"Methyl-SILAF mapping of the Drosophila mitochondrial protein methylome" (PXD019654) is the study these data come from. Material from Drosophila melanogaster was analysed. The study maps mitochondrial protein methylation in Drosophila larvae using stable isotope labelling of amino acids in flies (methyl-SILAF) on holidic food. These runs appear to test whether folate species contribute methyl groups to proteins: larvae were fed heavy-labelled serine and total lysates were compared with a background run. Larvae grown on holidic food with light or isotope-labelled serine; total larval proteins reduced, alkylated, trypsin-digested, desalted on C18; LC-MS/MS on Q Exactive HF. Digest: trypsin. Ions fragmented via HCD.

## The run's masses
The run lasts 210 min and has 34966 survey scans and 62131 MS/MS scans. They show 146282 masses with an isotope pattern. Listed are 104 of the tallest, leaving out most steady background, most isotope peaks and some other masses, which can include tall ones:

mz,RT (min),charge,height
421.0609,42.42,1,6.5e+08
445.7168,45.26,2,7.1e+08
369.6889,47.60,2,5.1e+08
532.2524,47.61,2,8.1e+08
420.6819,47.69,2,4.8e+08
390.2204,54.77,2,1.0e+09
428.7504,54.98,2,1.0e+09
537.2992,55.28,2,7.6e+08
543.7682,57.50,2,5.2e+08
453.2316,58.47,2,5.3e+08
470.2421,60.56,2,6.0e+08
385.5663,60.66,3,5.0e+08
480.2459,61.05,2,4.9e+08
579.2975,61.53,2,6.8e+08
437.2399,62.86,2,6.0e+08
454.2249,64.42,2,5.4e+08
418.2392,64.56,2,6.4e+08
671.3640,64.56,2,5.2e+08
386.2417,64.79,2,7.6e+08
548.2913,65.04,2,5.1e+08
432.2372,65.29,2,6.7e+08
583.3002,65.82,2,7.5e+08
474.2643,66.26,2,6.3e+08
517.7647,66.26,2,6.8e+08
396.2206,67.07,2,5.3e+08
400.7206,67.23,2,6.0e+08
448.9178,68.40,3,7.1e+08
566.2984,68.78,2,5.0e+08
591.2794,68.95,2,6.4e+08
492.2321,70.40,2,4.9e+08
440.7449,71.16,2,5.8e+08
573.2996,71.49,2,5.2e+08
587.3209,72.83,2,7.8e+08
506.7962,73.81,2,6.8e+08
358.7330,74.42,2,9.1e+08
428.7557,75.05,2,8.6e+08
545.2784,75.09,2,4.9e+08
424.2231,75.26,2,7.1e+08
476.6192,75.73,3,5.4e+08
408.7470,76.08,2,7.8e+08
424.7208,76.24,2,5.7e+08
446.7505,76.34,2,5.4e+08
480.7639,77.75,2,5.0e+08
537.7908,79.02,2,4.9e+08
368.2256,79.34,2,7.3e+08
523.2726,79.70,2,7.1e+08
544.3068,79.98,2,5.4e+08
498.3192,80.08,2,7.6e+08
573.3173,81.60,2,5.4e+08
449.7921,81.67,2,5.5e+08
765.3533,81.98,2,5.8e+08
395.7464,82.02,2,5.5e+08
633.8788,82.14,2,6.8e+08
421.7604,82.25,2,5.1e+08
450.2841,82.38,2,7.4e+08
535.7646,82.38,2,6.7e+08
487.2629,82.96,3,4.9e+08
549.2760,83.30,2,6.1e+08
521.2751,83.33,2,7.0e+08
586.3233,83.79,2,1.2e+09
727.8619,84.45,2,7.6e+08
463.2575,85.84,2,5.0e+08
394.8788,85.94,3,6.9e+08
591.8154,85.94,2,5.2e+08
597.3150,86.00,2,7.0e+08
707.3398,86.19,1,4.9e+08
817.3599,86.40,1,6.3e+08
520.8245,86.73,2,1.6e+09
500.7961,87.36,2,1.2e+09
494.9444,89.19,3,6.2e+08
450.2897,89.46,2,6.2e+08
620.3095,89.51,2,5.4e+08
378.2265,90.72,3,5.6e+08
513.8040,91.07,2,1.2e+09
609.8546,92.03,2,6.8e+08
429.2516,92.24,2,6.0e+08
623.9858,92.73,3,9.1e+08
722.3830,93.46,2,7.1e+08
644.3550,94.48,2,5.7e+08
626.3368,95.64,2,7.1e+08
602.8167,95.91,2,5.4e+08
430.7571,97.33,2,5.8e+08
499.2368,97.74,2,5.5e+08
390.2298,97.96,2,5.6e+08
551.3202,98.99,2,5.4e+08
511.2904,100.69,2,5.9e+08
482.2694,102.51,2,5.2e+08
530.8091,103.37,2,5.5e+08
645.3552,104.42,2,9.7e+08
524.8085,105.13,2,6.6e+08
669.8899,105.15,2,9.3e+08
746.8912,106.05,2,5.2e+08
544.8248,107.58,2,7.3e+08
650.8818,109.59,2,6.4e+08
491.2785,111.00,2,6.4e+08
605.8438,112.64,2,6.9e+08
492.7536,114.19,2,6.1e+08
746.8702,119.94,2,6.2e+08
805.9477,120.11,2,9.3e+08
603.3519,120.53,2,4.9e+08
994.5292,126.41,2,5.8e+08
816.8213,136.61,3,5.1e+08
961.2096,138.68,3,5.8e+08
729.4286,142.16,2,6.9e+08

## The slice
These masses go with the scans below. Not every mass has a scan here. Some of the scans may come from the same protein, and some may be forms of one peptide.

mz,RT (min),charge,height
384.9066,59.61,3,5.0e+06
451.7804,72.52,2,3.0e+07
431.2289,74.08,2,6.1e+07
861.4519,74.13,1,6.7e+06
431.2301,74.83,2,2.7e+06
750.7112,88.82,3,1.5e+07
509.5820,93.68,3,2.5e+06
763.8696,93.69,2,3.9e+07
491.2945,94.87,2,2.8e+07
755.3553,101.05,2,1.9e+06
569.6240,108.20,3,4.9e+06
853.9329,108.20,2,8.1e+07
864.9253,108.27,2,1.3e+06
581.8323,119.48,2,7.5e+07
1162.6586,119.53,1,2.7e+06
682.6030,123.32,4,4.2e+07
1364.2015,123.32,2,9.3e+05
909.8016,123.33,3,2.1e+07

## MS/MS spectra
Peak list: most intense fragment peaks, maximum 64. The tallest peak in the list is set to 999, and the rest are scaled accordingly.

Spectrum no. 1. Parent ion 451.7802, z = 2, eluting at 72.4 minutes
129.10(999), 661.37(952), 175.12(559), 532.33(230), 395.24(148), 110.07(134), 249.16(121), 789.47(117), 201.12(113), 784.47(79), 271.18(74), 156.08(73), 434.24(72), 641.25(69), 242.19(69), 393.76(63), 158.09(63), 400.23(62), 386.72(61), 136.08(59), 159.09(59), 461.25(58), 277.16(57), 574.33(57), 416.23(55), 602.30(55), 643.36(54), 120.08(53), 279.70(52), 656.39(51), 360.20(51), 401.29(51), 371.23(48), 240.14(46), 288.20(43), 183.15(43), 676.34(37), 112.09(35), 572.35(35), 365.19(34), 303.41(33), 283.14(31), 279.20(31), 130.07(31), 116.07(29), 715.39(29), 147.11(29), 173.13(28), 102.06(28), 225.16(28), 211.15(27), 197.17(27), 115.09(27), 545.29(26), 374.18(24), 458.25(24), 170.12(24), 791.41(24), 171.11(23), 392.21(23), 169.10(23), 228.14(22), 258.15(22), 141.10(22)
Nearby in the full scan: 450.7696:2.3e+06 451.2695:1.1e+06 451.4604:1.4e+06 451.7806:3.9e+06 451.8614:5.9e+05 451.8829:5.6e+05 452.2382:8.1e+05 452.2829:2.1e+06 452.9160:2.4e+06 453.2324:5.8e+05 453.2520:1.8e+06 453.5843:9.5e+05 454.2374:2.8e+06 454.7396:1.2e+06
Peak identities: [(175.12, "y1"), (288.20, "y2"), (401.29, "y3"), (532.33, "y4"), (661.37, "y5"), (789.47, "y6"), (395.24, "y6²⁺"), (242.19, "b2"), (371.23, "b3"), (158.09, "y1-NH3"), (271.18, "y2-NH3"), (643.36, "y5-H2O"), (386.72, "y6-NH3²⁺"), (225.16, "b2-NH3"), (240.14, "int. KE-H2O"), (258.15, "int. KE"), (374.18, "int. EML"), (102.06, "immonium E"), (112.09, "immonium R-NH3")]
Leading candidate: LKEMLIR
How sure: almost certain, 99%
Protein: Medium-chain acyl-CoA ligase ACSF2, mitochondrial (Acsf2, Q9VMR6)

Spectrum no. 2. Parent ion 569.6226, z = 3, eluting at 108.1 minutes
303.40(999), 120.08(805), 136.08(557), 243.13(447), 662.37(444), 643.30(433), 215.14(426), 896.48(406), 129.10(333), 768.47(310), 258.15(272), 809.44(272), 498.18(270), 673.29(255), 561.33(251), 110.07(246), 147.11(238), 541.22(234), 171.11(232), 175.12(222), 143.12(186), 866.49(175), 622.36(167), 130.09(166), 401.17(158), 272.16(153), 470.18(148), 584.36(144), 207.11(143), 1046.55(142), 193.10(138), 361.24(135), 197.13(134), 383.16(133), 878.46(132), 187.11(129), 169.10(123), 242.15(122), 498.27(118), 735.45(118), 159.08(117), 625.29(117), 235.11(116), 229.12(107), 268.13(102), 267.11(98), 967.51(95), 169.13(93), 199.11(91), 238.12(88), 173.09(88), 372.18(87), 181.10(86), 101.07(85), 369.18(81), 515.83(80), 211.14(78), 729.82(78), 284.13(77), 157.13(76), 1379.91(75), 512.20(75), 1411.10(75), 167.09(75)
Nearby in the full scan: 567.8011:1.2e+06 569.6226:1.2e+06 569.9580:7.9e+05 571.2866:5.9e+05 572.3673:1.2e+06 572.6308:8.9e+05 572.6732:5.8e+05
Peak identities: [(147.11, "y1"), (361.24, "y3"), (561.33, "y5"), (662.37, "y6"), (809.44, "y7"), (896.48, "y8"), (967.51, "y9"), (243.13, "b2"), (372.18, "b3"), (643.30, "b6"), (129.10, "y1-H2O"), (130.09, "y1-NH3"), (272.16, "y5-H2O²⁺"), (878.46, "y8-H2O"), (1046.55, "y10-H2O"), (625.29, "b6-H2O"), (215.14, "a2"), (284.13, "int. DPA"), (369.18, "int. GVDP"), (401.17, "int. EGVD"), (120.08, "immonium F")]
Leading candidate: LEEGVDPASFTAETLK
How sure: almost certain, 99%
Protein: Medium-chain acyl-CoA ligase ACSF2, mitochondrial (Acsf2, Q9VMR6)

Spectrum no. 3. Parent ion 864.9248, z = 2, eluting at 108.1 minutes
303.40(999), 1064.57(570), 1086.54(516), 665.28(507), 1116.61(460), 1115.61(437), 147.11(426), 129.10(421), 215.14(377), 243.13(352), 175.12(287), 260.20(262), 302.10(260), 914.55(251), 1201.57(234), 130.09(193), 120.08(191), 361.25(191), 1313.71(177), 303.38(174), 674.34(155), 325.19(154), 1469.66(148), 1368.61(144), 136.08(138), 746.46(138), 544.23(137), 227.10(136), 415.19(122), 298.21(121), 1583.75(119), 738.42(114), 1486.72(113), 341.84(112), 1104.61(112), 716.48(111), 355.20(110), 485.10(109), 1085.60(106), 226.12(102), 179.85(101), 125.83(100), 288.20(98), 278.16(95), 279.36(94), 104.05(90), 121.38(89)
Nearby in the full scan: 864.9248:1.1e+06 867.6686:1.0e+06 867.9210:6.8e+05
Peak identities: [(147.11, "y1"), (260.20, "y2"), (361.25, "y3"), (1064.57, "y10"), (1201.57, "y11"), (1486.72, "y14"), (243.13, "b2"), (665.28, "b6"), (1368.61, "b13"), (129.10, "y1-H2O"), (130.09, "y1-NH3"), (215.14, "a2"), (415.19, "int. EEGV"), (120.08, "immonium F")]
Leading candidate: LEEGVDPASFTAETLK and a sodium ion in place of a proton (+21.982 Da), position not fixed by the fragments
How sure: about even, 40%
Next best: another sequence or form, about even, 60%
Protein: Medium-chain acyl-CoA ligase ACSF2, mitochondrial (Acsf2, Q9VMR6), if the peptide is right

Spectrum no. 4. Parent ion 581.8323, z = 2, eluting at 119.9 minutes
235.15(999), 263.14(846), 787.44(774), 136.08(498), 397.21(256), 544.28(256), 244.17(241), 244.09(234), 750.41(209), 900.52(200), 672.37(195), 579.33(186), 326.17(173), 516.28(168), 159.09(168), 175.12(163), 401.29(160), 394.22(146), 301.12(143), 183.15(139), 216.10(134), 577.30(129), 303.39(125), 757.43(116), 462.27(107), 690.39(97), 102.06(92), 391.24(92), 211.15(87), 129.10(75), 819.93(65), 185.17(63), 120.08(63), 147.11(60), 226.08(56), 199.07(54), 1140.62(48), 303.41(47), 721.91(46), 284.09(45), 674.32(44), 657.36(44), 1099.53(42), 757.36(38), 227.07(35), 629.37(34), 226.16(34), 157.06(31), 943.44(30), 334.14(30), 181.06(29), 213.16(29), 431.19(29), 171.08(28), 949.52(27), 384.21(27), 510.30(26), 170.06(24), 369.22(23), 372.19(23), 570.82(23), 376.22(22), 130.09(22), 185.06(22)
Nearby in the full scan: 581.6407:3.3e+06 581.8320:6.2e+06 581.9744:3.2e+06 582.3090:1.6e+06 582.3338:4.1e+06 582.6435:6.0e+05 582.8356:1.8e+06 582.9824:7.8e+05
Peak identities: [(147.11, "y1"), (244.17, "y2"), (391.24, "y3"), (462.27, "y4"), (577.30, "y5"), (690.39, "y6"), (787.44, "y7"), (394.22, "y7²⁺"), (900.52, "y8"), (263.14, "b2"), (376.22, "b3"), (129.10, "y1-H2O"), (130.09, "y1-NH3"), (226.16, "y2-H2O"), (235.15, "a2"), (183.15, "int. IP-CO"), (185.17, "int. VI-CO"), (211.15, "int. IP"), (213.16, "int. VI"), (326.17, "int. PID"), (334.14, "int. DAF"), (397.21, "int. PIDA"), (431.19, "int. DAFP"), (544.28, "int. PIDAF"), (120.08, "immonium F"), (136.08, "immonium Y")]
Leading candidate: YVIPIDAFPK
How sure: almost certain, 99%
Protein: Medium-chain acyl-CoA ligase ACSF2, mitochondrial (Acsf2, Q9VMR6)

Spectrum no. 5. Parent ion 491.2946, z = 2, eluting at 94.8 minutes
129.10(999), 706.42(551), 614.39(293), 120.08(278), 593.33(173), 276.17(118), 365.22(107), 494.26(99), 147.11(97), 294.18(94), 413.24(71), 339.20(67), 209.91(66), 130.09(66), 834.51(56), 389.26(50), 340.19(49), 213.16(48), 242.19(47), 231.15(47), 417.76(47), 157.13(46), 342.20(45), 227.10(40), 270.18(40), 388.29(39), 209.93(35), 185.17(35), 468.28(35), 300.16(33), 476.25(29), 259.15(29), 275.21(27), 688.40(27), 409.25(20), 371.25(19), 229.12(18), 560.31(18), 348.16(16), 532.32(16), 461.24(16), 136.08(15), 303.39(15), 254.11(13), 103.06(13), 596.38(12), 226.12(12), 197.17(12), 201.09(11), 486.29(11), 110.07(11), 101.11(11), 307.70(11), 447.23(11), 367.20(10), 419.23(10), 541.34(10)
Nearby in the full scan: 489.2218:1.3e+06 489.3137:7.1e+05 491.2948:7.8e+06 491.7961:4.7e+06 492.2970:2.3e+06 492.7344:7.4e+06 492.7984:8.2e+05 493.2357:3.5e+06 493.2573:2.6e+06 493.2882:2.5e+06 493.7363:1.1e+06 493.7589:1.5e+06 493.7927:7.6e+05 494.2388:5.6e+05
Peak identities: [(147.11, "y1"), (294.18, "y2"), (365.22, "y3"), (494.26, "y4"), (593.33, "y5"), (706.42, "y6"), (834.51, "y7"), (417.76, "y7²⁺"), (276.17, "b2"), (389.26, "b3"), (688.40, "b6"), (129.10, "y1-H2O"), (130.09, "y1-NH3"), (476.25, "y4-H2O"), (409.25, "y7-NH3²⁺"), (259.15, "b2-NH3"), (371.25, "b3-H2O"), (185.17, "int. LV-CO"), (201.09, "int. EA"), (213.16, "int. LV"), (229.12, "int. VE"), (242.19, "int. KL"), (300.16, "int. VEA"), (342.20, "int. LVE"), (348.16, "int. EAF"), (413.24, "int. LVEA"), (447.23, "int. VEAF"), (101.11, "immonium K"), (120.08, "immonium F")]
Leading candidate: FKLVEAFK
How sure: almost certain, 99%
Protein: Medium-chain acyl-CoA ligase ACSF2, mitochondrial (Acsf2, Q9VMR6)

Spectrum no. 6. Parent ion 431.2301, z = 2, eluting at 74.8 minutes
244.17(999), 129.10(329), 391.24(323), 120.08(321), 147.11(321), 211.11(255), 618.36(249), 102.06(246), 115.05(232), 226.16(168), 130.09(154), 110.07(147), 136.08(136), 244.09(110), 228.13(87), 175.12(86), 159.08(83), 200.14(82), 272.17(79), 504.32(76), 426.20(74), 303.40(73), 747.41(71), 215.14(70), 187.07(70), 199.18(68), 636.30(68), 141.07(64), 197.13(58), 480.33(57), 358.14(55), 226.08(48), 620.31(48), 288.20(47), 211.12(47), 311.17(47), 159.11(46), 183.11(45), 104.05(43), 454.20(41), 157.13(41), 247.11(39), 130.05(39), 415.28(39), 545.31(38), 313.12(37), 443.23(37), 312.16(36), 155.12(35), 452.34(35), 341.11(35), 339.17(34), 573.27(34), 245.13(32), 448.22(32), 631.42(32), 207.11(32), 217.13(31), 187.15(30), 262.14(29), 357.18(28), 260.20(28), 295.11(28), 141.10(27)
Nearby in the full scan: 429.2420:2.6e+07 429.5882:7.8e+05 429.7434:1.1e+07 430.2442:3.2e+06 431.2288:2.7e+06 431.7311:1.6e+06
Peak identities: [(147.11, "y1"), (244.17, "y2"), (391.24, "y3"), (504.32, "y4"), (618.36, "y5"), (747.41, "y6"), (115.05, "b2"), (244.09, "b3"), (358.14, "b4"), (129.10, "y1-H2O"), (130.09, "y1-NH3"), (226.16, "y2-H2O"), (226.08, "b3-H2O"), (341.11, "b4-NH3"), (454.20, "b5-NH3"), (159.08, "int. GE-CO"), (187.07, "int. GE"), (200.14, "int. NI-CO"), (217.13, "int. FP-CO"), (228.13, "int. NI"), (245.13, "int. FP"), (339.17, "int. ENI-H2O"), (357.18, "int. ENI"), (102.06, "immonium E"), (120.08, "immonium F")]
Leading candidate: GGENIFPK
How sure: almost certain, 99%
Protein: Medium-chain acyl-CoA ligase ACSF2, mitochondrial (Acsf2, Q9VMR6)

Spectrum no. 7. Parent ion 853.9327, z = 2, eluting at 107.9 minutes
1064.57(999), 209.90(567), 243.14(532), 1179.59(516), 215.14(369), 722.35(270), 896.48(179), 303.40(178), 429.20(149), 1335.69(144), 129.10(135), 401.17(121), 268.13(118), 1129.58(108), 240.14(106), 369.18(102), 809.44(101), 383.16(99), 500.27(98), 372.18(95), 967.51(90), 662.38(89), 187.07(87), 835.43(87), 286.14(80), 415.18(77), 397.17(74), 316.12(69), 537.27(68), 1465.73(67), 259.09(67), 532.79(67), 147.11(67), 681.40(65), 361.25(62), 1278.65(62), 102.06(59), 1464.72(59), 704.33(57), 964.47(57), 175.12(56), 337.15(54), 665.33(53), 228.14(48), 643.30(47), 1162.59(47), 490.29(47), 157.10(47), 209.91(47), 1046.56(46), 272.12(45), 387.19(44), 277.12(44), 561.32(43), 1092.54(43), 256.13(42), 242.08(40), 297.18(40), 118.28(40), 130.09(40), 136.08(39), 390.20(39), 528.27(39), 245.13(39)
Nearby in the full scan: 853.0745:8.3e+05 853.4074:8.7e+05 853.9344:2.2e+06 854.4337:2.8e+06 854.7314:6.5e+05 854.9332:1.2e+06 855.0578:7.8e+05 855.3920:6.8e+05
Same neutral mass as scan 2, at another charge and at about the same time. Shared peaks include scan 2's b6, y1, y3, y5, y6, y7, y8 and y9.
Peak identities: [(147.11, "y1"), (361.25, "y3"), (490.29, "y4"), (561.32, "y5"), (662.38, "y6"), (809.44, "y7"), (896.48, "y8"), (967.51, "y9"), (1064.57, "y10"), (532.79, "y10²⁺"), (1179.59, "y11"), (1278.65, "y12"), (1335.69, "y13"), (1464.72, "y14"), (243.14, "b2"), (372.18, "b3"), (429.20, "b4"), (528.27, "b5"), (643.30, "b6"), (129.10, "y1-H2O"), (130.09, "y1-NH3"), (1046.56, "y10-H2O"), (215.14, "a2"), (500.27, "a5"), (157.10, "int. GV"), (187.07, "int. EG"), (256.13, "int. PAS"), (259.09, "int. EE"), (268.13, "int. EGV-H2O"), (272.12, "int. GVD"), (286.14, "int. EGV"), (316.12, "int. EEG"), (369.18, "int. GVDP"), (401.17, "int. EGVD"), (415.18, "int. EEGV"), (102.06, "immonium E"), (1465.73, "y14+i")]
Leading candidate: LEEGVDPASFTAETLK
How sure: almost certain, 99%
Protein: Medium-chain acyl-CoA ligase ACSF2, mitochondrial (Acsf2, Q9VMR6)

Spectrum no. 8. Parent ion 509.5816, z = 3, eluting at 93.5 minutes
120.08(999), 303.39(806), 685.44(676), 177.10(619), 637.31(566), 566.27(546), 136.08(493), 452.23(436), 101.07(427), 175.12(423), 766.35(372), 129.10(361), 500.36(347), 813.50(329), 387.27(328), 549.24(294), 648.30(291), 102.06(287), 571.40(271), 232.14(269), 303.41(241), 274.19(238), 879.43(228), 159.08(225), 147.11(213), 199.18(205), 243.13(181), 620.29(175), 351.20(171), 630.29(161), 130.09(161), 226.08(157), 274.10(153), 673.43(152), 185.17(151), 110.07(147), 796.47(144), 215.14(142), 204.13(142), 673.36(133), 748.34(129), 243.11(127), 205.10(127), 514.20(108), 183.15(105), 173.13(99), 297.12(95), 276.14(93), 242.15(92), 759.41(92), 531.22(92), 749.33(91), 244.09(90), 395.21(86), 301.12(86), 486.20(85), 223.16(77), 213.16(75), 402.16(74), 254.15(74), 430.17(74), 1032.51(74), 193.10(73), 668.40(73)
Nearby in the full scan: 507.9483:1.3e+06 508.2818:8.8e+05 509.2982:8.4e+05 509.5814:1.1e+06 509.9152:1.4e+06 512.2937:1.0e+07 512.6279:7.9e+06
Peak identities: [(175.12, "y1"), (232.14, "y2"), (395.21, "y3"), (452.23, "y4"), (566.27, "y5"), (637.31, "y6"), (766.35, "y7"), (879.43, "y8"), (159.08, "b2"), (274.10, "b3"), (402.16, "b4"), (549.24, "b5"), (648.30, "b6"), (620.29, "y6-NH3"), (748.34, "y7-H2O"), (749.33, "y7-NH3"), (531.22, "b5-H2O"), (630.29, "b6-H2O"), (185.17, "int. VL-CO"), (213.16, "int. VL"), (215.14, "int. LE-CO"), (243.11, "int. ANG"), (243.13, "int. LE"), (244.09, "int. DQ"), (276.14, "int. QF"), (301.12, "int. GDQ"), (101.07, "immonium Q"), (102.06, "immonium E"), (120.08, "immonium F"), (136.08, "immonium Y")]
Leading candidate: TGDQFVLEANGYGR
How sure: almost certain, 99%
Protein: Medium-chain acyl-CoA ligase ACSF2, mitochondrial (Acsf2, Q9VMR6)

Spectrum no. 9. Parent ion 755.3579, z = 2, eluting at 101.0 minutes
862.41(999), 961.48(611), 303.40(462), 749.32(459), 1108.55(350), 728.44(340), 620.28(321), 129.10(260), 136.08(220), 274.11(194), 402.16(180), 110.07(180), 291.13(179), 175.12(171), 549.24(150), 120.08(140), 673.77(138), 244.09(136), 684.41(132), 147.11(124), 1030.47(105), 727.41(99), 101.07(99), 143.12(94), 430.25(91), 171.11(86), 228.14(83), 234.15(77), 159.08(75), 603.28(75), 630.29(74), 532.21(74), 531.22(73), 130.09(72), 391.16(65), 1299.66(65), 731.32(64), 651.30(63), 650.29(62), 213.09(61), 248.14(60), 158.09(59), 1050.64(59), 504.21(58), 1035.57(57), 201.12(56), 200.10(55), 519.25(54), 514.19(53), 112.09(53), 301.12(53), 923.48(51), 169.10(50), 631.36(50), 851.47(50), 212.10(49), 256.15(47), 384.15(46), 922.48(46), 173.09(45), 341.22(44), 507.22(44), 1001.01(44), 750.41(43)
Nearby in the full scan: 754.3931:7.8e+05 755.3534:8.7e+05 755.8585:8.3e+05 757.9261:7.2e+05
Peak identities: [(175.12, "y1"), (620.28, "y6"), (749.32, "y7"), (862.41, "y8"), (1108.55, "y10"), (159.08, "b2"), (274.11, "b3"), (402.16, "b4"), (549.24, "b5"), (158.09, "y1-NH3"), (731.32, "y7-H2O"), (384.15, "b4-H2O"), (531.22, "b5-H2O"), (532.21, "b5-NH3"), (630.29, "b6-H2O"), (244.09, "int. DQ"), (301.12, "int. GDQ"), (391.16, "int. DQF"), (101.07, "immonium Q"), (112.09, "immonium R-NH3"), (120.08, "immonium F"), (136.08, "immonium Y")]
Leading candidate: TGDQFVLEAN[Ammonia-loss]GYGR
How sure: about even, 45%
Next best: another sequence or form, about even, 55%
Protein: Medium-chain acyl-CoA ligase ACSF2, mitochondrial (Acsf2, Q9VMR6), if the peptide is right

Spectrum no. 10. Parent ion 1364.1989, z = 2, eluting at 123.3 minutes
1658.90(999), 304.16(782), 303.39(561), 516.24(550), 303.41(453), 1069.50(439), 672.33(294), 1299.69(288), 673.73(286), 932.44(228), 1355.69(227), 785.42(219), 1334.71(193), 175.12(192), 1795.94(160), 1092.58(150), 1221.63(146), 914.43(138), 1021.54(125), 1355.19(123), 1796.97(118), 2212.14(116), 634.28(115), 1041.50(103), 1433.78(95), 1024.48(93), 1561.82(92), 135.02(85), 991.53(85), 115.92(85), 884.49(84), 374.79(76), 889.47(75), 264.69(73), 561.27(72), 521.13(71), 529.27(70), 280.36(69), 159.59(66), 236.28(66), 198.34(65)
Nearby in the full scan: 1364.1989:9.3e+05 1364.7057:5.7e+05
Peak identities: [(175.12, "y1"), (304.16, "y2"), (516.24, "y4"), (672.33, "y6"), (785.42, "y7"), (884.49, "y8"), (1021.54, "y9"), (1092.58, "y10"), (1221.63, "y11"), (1334.71, "y12"), (1433.78, "y13"), (1658.90, "y15"), (1795.94, "y16"), (634.28, "b5"), (932.44, "b8"), (1069.50, "b9"), (2212.14, "b20"), (889.47, "y16-H2O²⁺"), (914.43, "b8-H2O"), (1041.50, "a9"), (1355.19, "precursor-H2O²⁺"), (1355.69, "precursor-NH3²⁺")]
Leading candidate: EIEDFLNAHPQVIEAHVIGVPDER
How sure: almost certain, 99%
Protein: Medium-chain acyl-CoA ligase ACSF2, mitochondrial (Acsf2, Q9VMR6)

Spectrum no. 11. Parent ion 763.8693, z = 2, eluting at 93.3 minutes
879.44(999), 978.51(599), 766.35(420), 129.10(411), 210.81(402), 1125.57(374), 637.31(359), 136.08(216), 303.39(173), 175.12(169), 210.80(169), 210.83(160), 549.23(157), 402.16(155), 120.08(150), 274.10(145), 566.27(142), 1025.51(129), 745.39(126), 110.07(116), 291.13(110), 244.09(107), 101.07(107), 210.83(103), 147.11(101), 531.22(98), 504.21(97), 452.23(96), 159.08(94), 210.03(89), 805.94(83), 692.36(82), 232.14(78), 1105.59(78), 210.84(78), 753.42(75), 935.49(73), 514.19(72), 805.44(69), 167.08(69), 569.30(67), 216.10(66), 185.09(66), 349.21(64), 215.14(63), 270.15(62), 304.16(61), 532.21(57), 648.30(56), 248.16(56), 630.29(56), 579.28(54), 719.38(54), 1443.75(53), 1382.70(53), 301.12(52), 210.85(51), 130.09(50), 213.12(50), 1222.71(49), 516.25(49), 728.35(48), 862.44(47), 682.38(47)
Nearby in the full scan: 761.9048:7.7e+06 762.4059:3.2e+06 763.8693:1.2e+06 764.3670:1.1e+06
The same neutral mass as scan 8, in a different charge state and at about the same time. Recurring here: scan 8's b6, y1, y2, y4, y5, y6, y7 and y8.
Peak identities: [(175.12, "y1"), (232.14, "y2"), (452.23, "y4"), (566.27, "y5"), (637.31, "y6"), (766.35, "y7"), (879.44, "y8"), (978.51, "y9"), (1125.57, "y10"), (159.08, "b2"), (274.10, "b3"), (402.16, "b4"), (549.23, "b5"), (648.30, "b6"), (531.22, "b5-H2O"), (532.21, "b5-NH3"), (630.29, "b6-H2O"), (216.10, "int. DQ-CO"), (244.09, "int. DQ"), (301.12, "int. GDQ"), (101.07, "immonium Q"), (120.08, "immonium F"), (136.08, "immonium Y")]
Leading candidate: TGDQFVLEANGYGR
How sure: almost certain, 99%
Protein: Medium-chain acyl-CoA ligase ACSF2, mitochondrial (Acsf2, Q9VMR6)

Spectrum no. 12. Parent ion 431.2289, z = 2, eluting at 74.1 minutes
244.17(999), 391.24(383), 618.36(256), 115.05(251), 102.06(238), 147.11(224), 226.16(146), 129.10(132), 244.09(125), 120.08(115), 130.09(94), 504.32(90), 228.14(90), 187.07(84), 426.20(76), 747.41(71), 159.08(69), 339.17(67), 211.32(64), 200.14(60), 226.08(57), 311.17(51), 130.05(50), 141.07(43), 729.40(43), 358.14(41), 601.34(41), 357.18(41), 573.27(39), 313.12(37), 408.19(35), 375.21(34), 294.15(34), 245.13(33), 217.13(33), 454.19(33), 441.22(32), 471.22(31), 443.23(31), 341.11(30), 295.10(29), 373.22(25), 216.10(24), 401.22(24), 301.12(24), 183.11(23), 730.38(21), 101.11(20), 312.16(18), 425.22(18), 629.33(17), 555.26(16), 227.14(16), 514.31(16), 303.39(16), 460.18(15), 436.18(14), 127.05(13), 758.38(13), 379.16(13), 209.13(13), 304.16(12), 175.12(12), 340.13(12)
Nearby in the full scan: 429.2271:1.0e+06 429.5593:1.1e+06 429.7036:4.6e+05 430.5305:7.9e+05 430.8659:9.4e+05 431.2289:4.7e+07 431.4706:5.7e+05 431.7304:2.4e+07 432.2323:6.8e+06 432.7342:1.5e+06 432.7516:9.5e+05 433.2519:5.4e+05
The same precursor as scan 6. Recurring here: that scan's b3, b4, y1, y2, y3, y4, y5 and y6.
Peak identities: [(147.11, "y1"), (244.17, "y2"), (391.24, "y3"), (504.32, "y4"), (618.36, "y5"), (747.41, "y6"), (115.05, "b2"), (244.09, "b3"), (358.14, "b4"), (471.22, "b5"), (129.10, "y1-H2O"), (130.09, "y1-NH3"), (226.16, "y2-H2O"), (227.14, "y2-NH3"), (373.22, "y3-H2O"), (601.34, "y5-NH3"), (729.40, "y6-H2O"), (730.38, "y6-NH3"), (226.08, "b3-H2O"), (340.13, "b4-H2O"), (341.11, "b4-NH3"), (454.19, "b5-NH3"), (216.10, "a3"), (443.23, "a5"), (159.08, "int. GE-CO"), (187.07, "int. GE"), (200.14, "int. NI-CO"), (217.13, "int. FP-CO"), (228.14, "int. NI"), (245.13, "int. FP"), (301.12, "int. GEN"), (339.17, "int. ENI-H2O"), (357.18, "int. ENI"), (375.21, "int. NIF"), (101.11, "immonium K"), (102.06, "immonium E"), (120.08, "immonium F")]
Leading candidate: GGENIFPK
How sure: almost certain, 99%
Protein: Medium-chain acyl-CoA ligase ACSF2, mitochondrial (Acsf2, Q9VMR6)

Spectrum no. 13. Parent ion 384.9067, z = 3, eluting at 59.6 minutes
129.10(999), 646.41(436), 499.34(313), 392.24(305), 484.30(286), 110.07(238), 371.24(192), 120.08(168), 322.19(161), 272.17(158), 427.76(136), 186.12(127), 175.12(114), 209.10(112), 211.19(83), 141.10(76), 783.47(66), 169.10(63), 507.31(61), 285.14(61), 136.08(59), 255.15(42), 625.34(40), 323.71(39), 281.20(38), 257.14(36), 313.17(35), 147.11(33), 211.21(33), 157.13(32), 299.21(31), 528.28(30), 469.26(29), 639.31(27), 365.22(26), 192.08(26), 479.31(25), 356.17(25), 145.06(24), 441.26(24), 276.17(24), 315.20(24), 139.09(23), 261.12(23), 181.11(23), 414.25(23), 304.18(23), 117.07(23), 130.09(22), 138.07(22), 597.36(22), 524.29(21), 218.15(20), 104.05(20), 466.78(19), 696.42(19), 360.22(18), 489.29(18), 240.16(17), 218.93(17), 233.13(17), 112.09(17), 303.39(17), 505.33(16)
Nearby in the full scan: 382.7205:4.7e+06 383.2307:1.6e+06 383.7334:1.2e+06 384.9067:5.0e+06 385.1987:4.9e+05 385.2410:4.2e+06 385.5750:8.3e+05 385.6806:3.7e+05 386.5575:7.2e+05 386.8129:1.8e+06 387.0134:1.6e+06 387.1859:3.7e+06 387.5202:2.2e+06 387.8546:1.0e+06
Peak identities: [(175.12, "y1"), (272.17, "y2"), (371.24, "y3"), (499.34, "y4"), (646.41, "y5"), (323.71, "y5²⁺"), (783.47, "y6"), (392.24, "y6²⁺"), (427.76, "y7²⁺"), (484.30, "y8²⁺"), (186.12, "b2"), (299.21, "b3"), (507.31, "b5"), (255.15, "y2-NH3"), (169.10, "b2-NH3"), (281.20, "b3-H2O"), (141.10, "b3-H2O²⁺"), (489.29, "b5-H2O"), (479.31, "a5"), (181.11, "int. AH-CO"), (209.10, "int. AH"), (257.14, "int. HF-CO"), (276.17, "int. FK"), (285.14, "int. HF"), (322.19, "int. LAH"), (356.17, "int. AHF"), (469.26, "int. LAHF"), (110.07, "immonium H"), (112.09, "immonium R-NH3"), (120.08, "immonium F")]
Leading candidate: GKLAHFKVPR
How sure: almost certain, 99%
Protein: Medium-chain acyl-CoA ligase ACSF2, mitochondrial (Acsf2, Q9VMR6)

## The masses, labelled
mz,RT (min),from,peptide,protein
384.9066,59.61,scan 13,GKLAHFKVPR,Acsf2
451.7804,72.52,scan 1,LKEMLIR,Acsf2
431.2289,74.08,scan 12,GGENIFPK,Acsf2
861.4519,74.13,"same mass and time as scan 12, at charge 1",GGENIFPK,Acsf2
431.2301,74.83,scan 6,GGENIFPK,Acsf2
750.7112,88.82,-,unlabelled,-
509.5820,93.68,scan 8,TGDQFVLEANGYGR,Acsf2
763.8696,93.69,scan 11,TGDQFVLEANGYGR,Acsf2
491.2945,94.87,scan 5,FKLVEAFK,Acsf2
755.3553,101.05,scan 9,TGDQFVLEAN[Ammonia-loss]GYGR (only a guess),"Acsf2, if the peptide is right"
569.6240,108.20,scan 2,LEEGVDPASFTAETLK,Acsf2
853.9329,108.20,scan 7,LEEGVDPASFTAETLK,Acsf2
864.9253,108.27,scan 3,"LEEGVDPASFTAETLK, carrying a sodium ion in place of a proton (+21.982 Da) at an undetermined site (only a guess)","Acsf2, if the peptide is right"
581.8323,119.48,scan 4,YVIPIDAFPK,Acsf2
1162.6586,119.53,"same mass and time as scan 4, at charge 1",YVIPIDAFPK,Acsf2
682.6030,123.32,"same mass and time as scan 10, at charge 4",EIEDFLNAHPQVIEAHVIGVPDER,Acsf2
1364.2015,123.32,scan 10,EIEDFLNAHPQVIEAHVIGVPDER,Acsf2
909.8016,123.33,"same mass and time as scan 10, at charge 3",EIEDFLNAHPQVIEAHVIGVPDER,Acsf2

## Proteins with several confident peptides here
- Scans 1, 2, 4, 5, 6, 7, 8, 10, 11, 12 and 13: 8 peptides of Medium-chain acyl-CoA ligase ACSF2, mitochondrial (Acsf2, Q9VMR6). These scans cover residues 460-473, 478-516, 527-542, 547-566 and 575-582 of its 593 residues. Scans 3 and 9 may belong here too.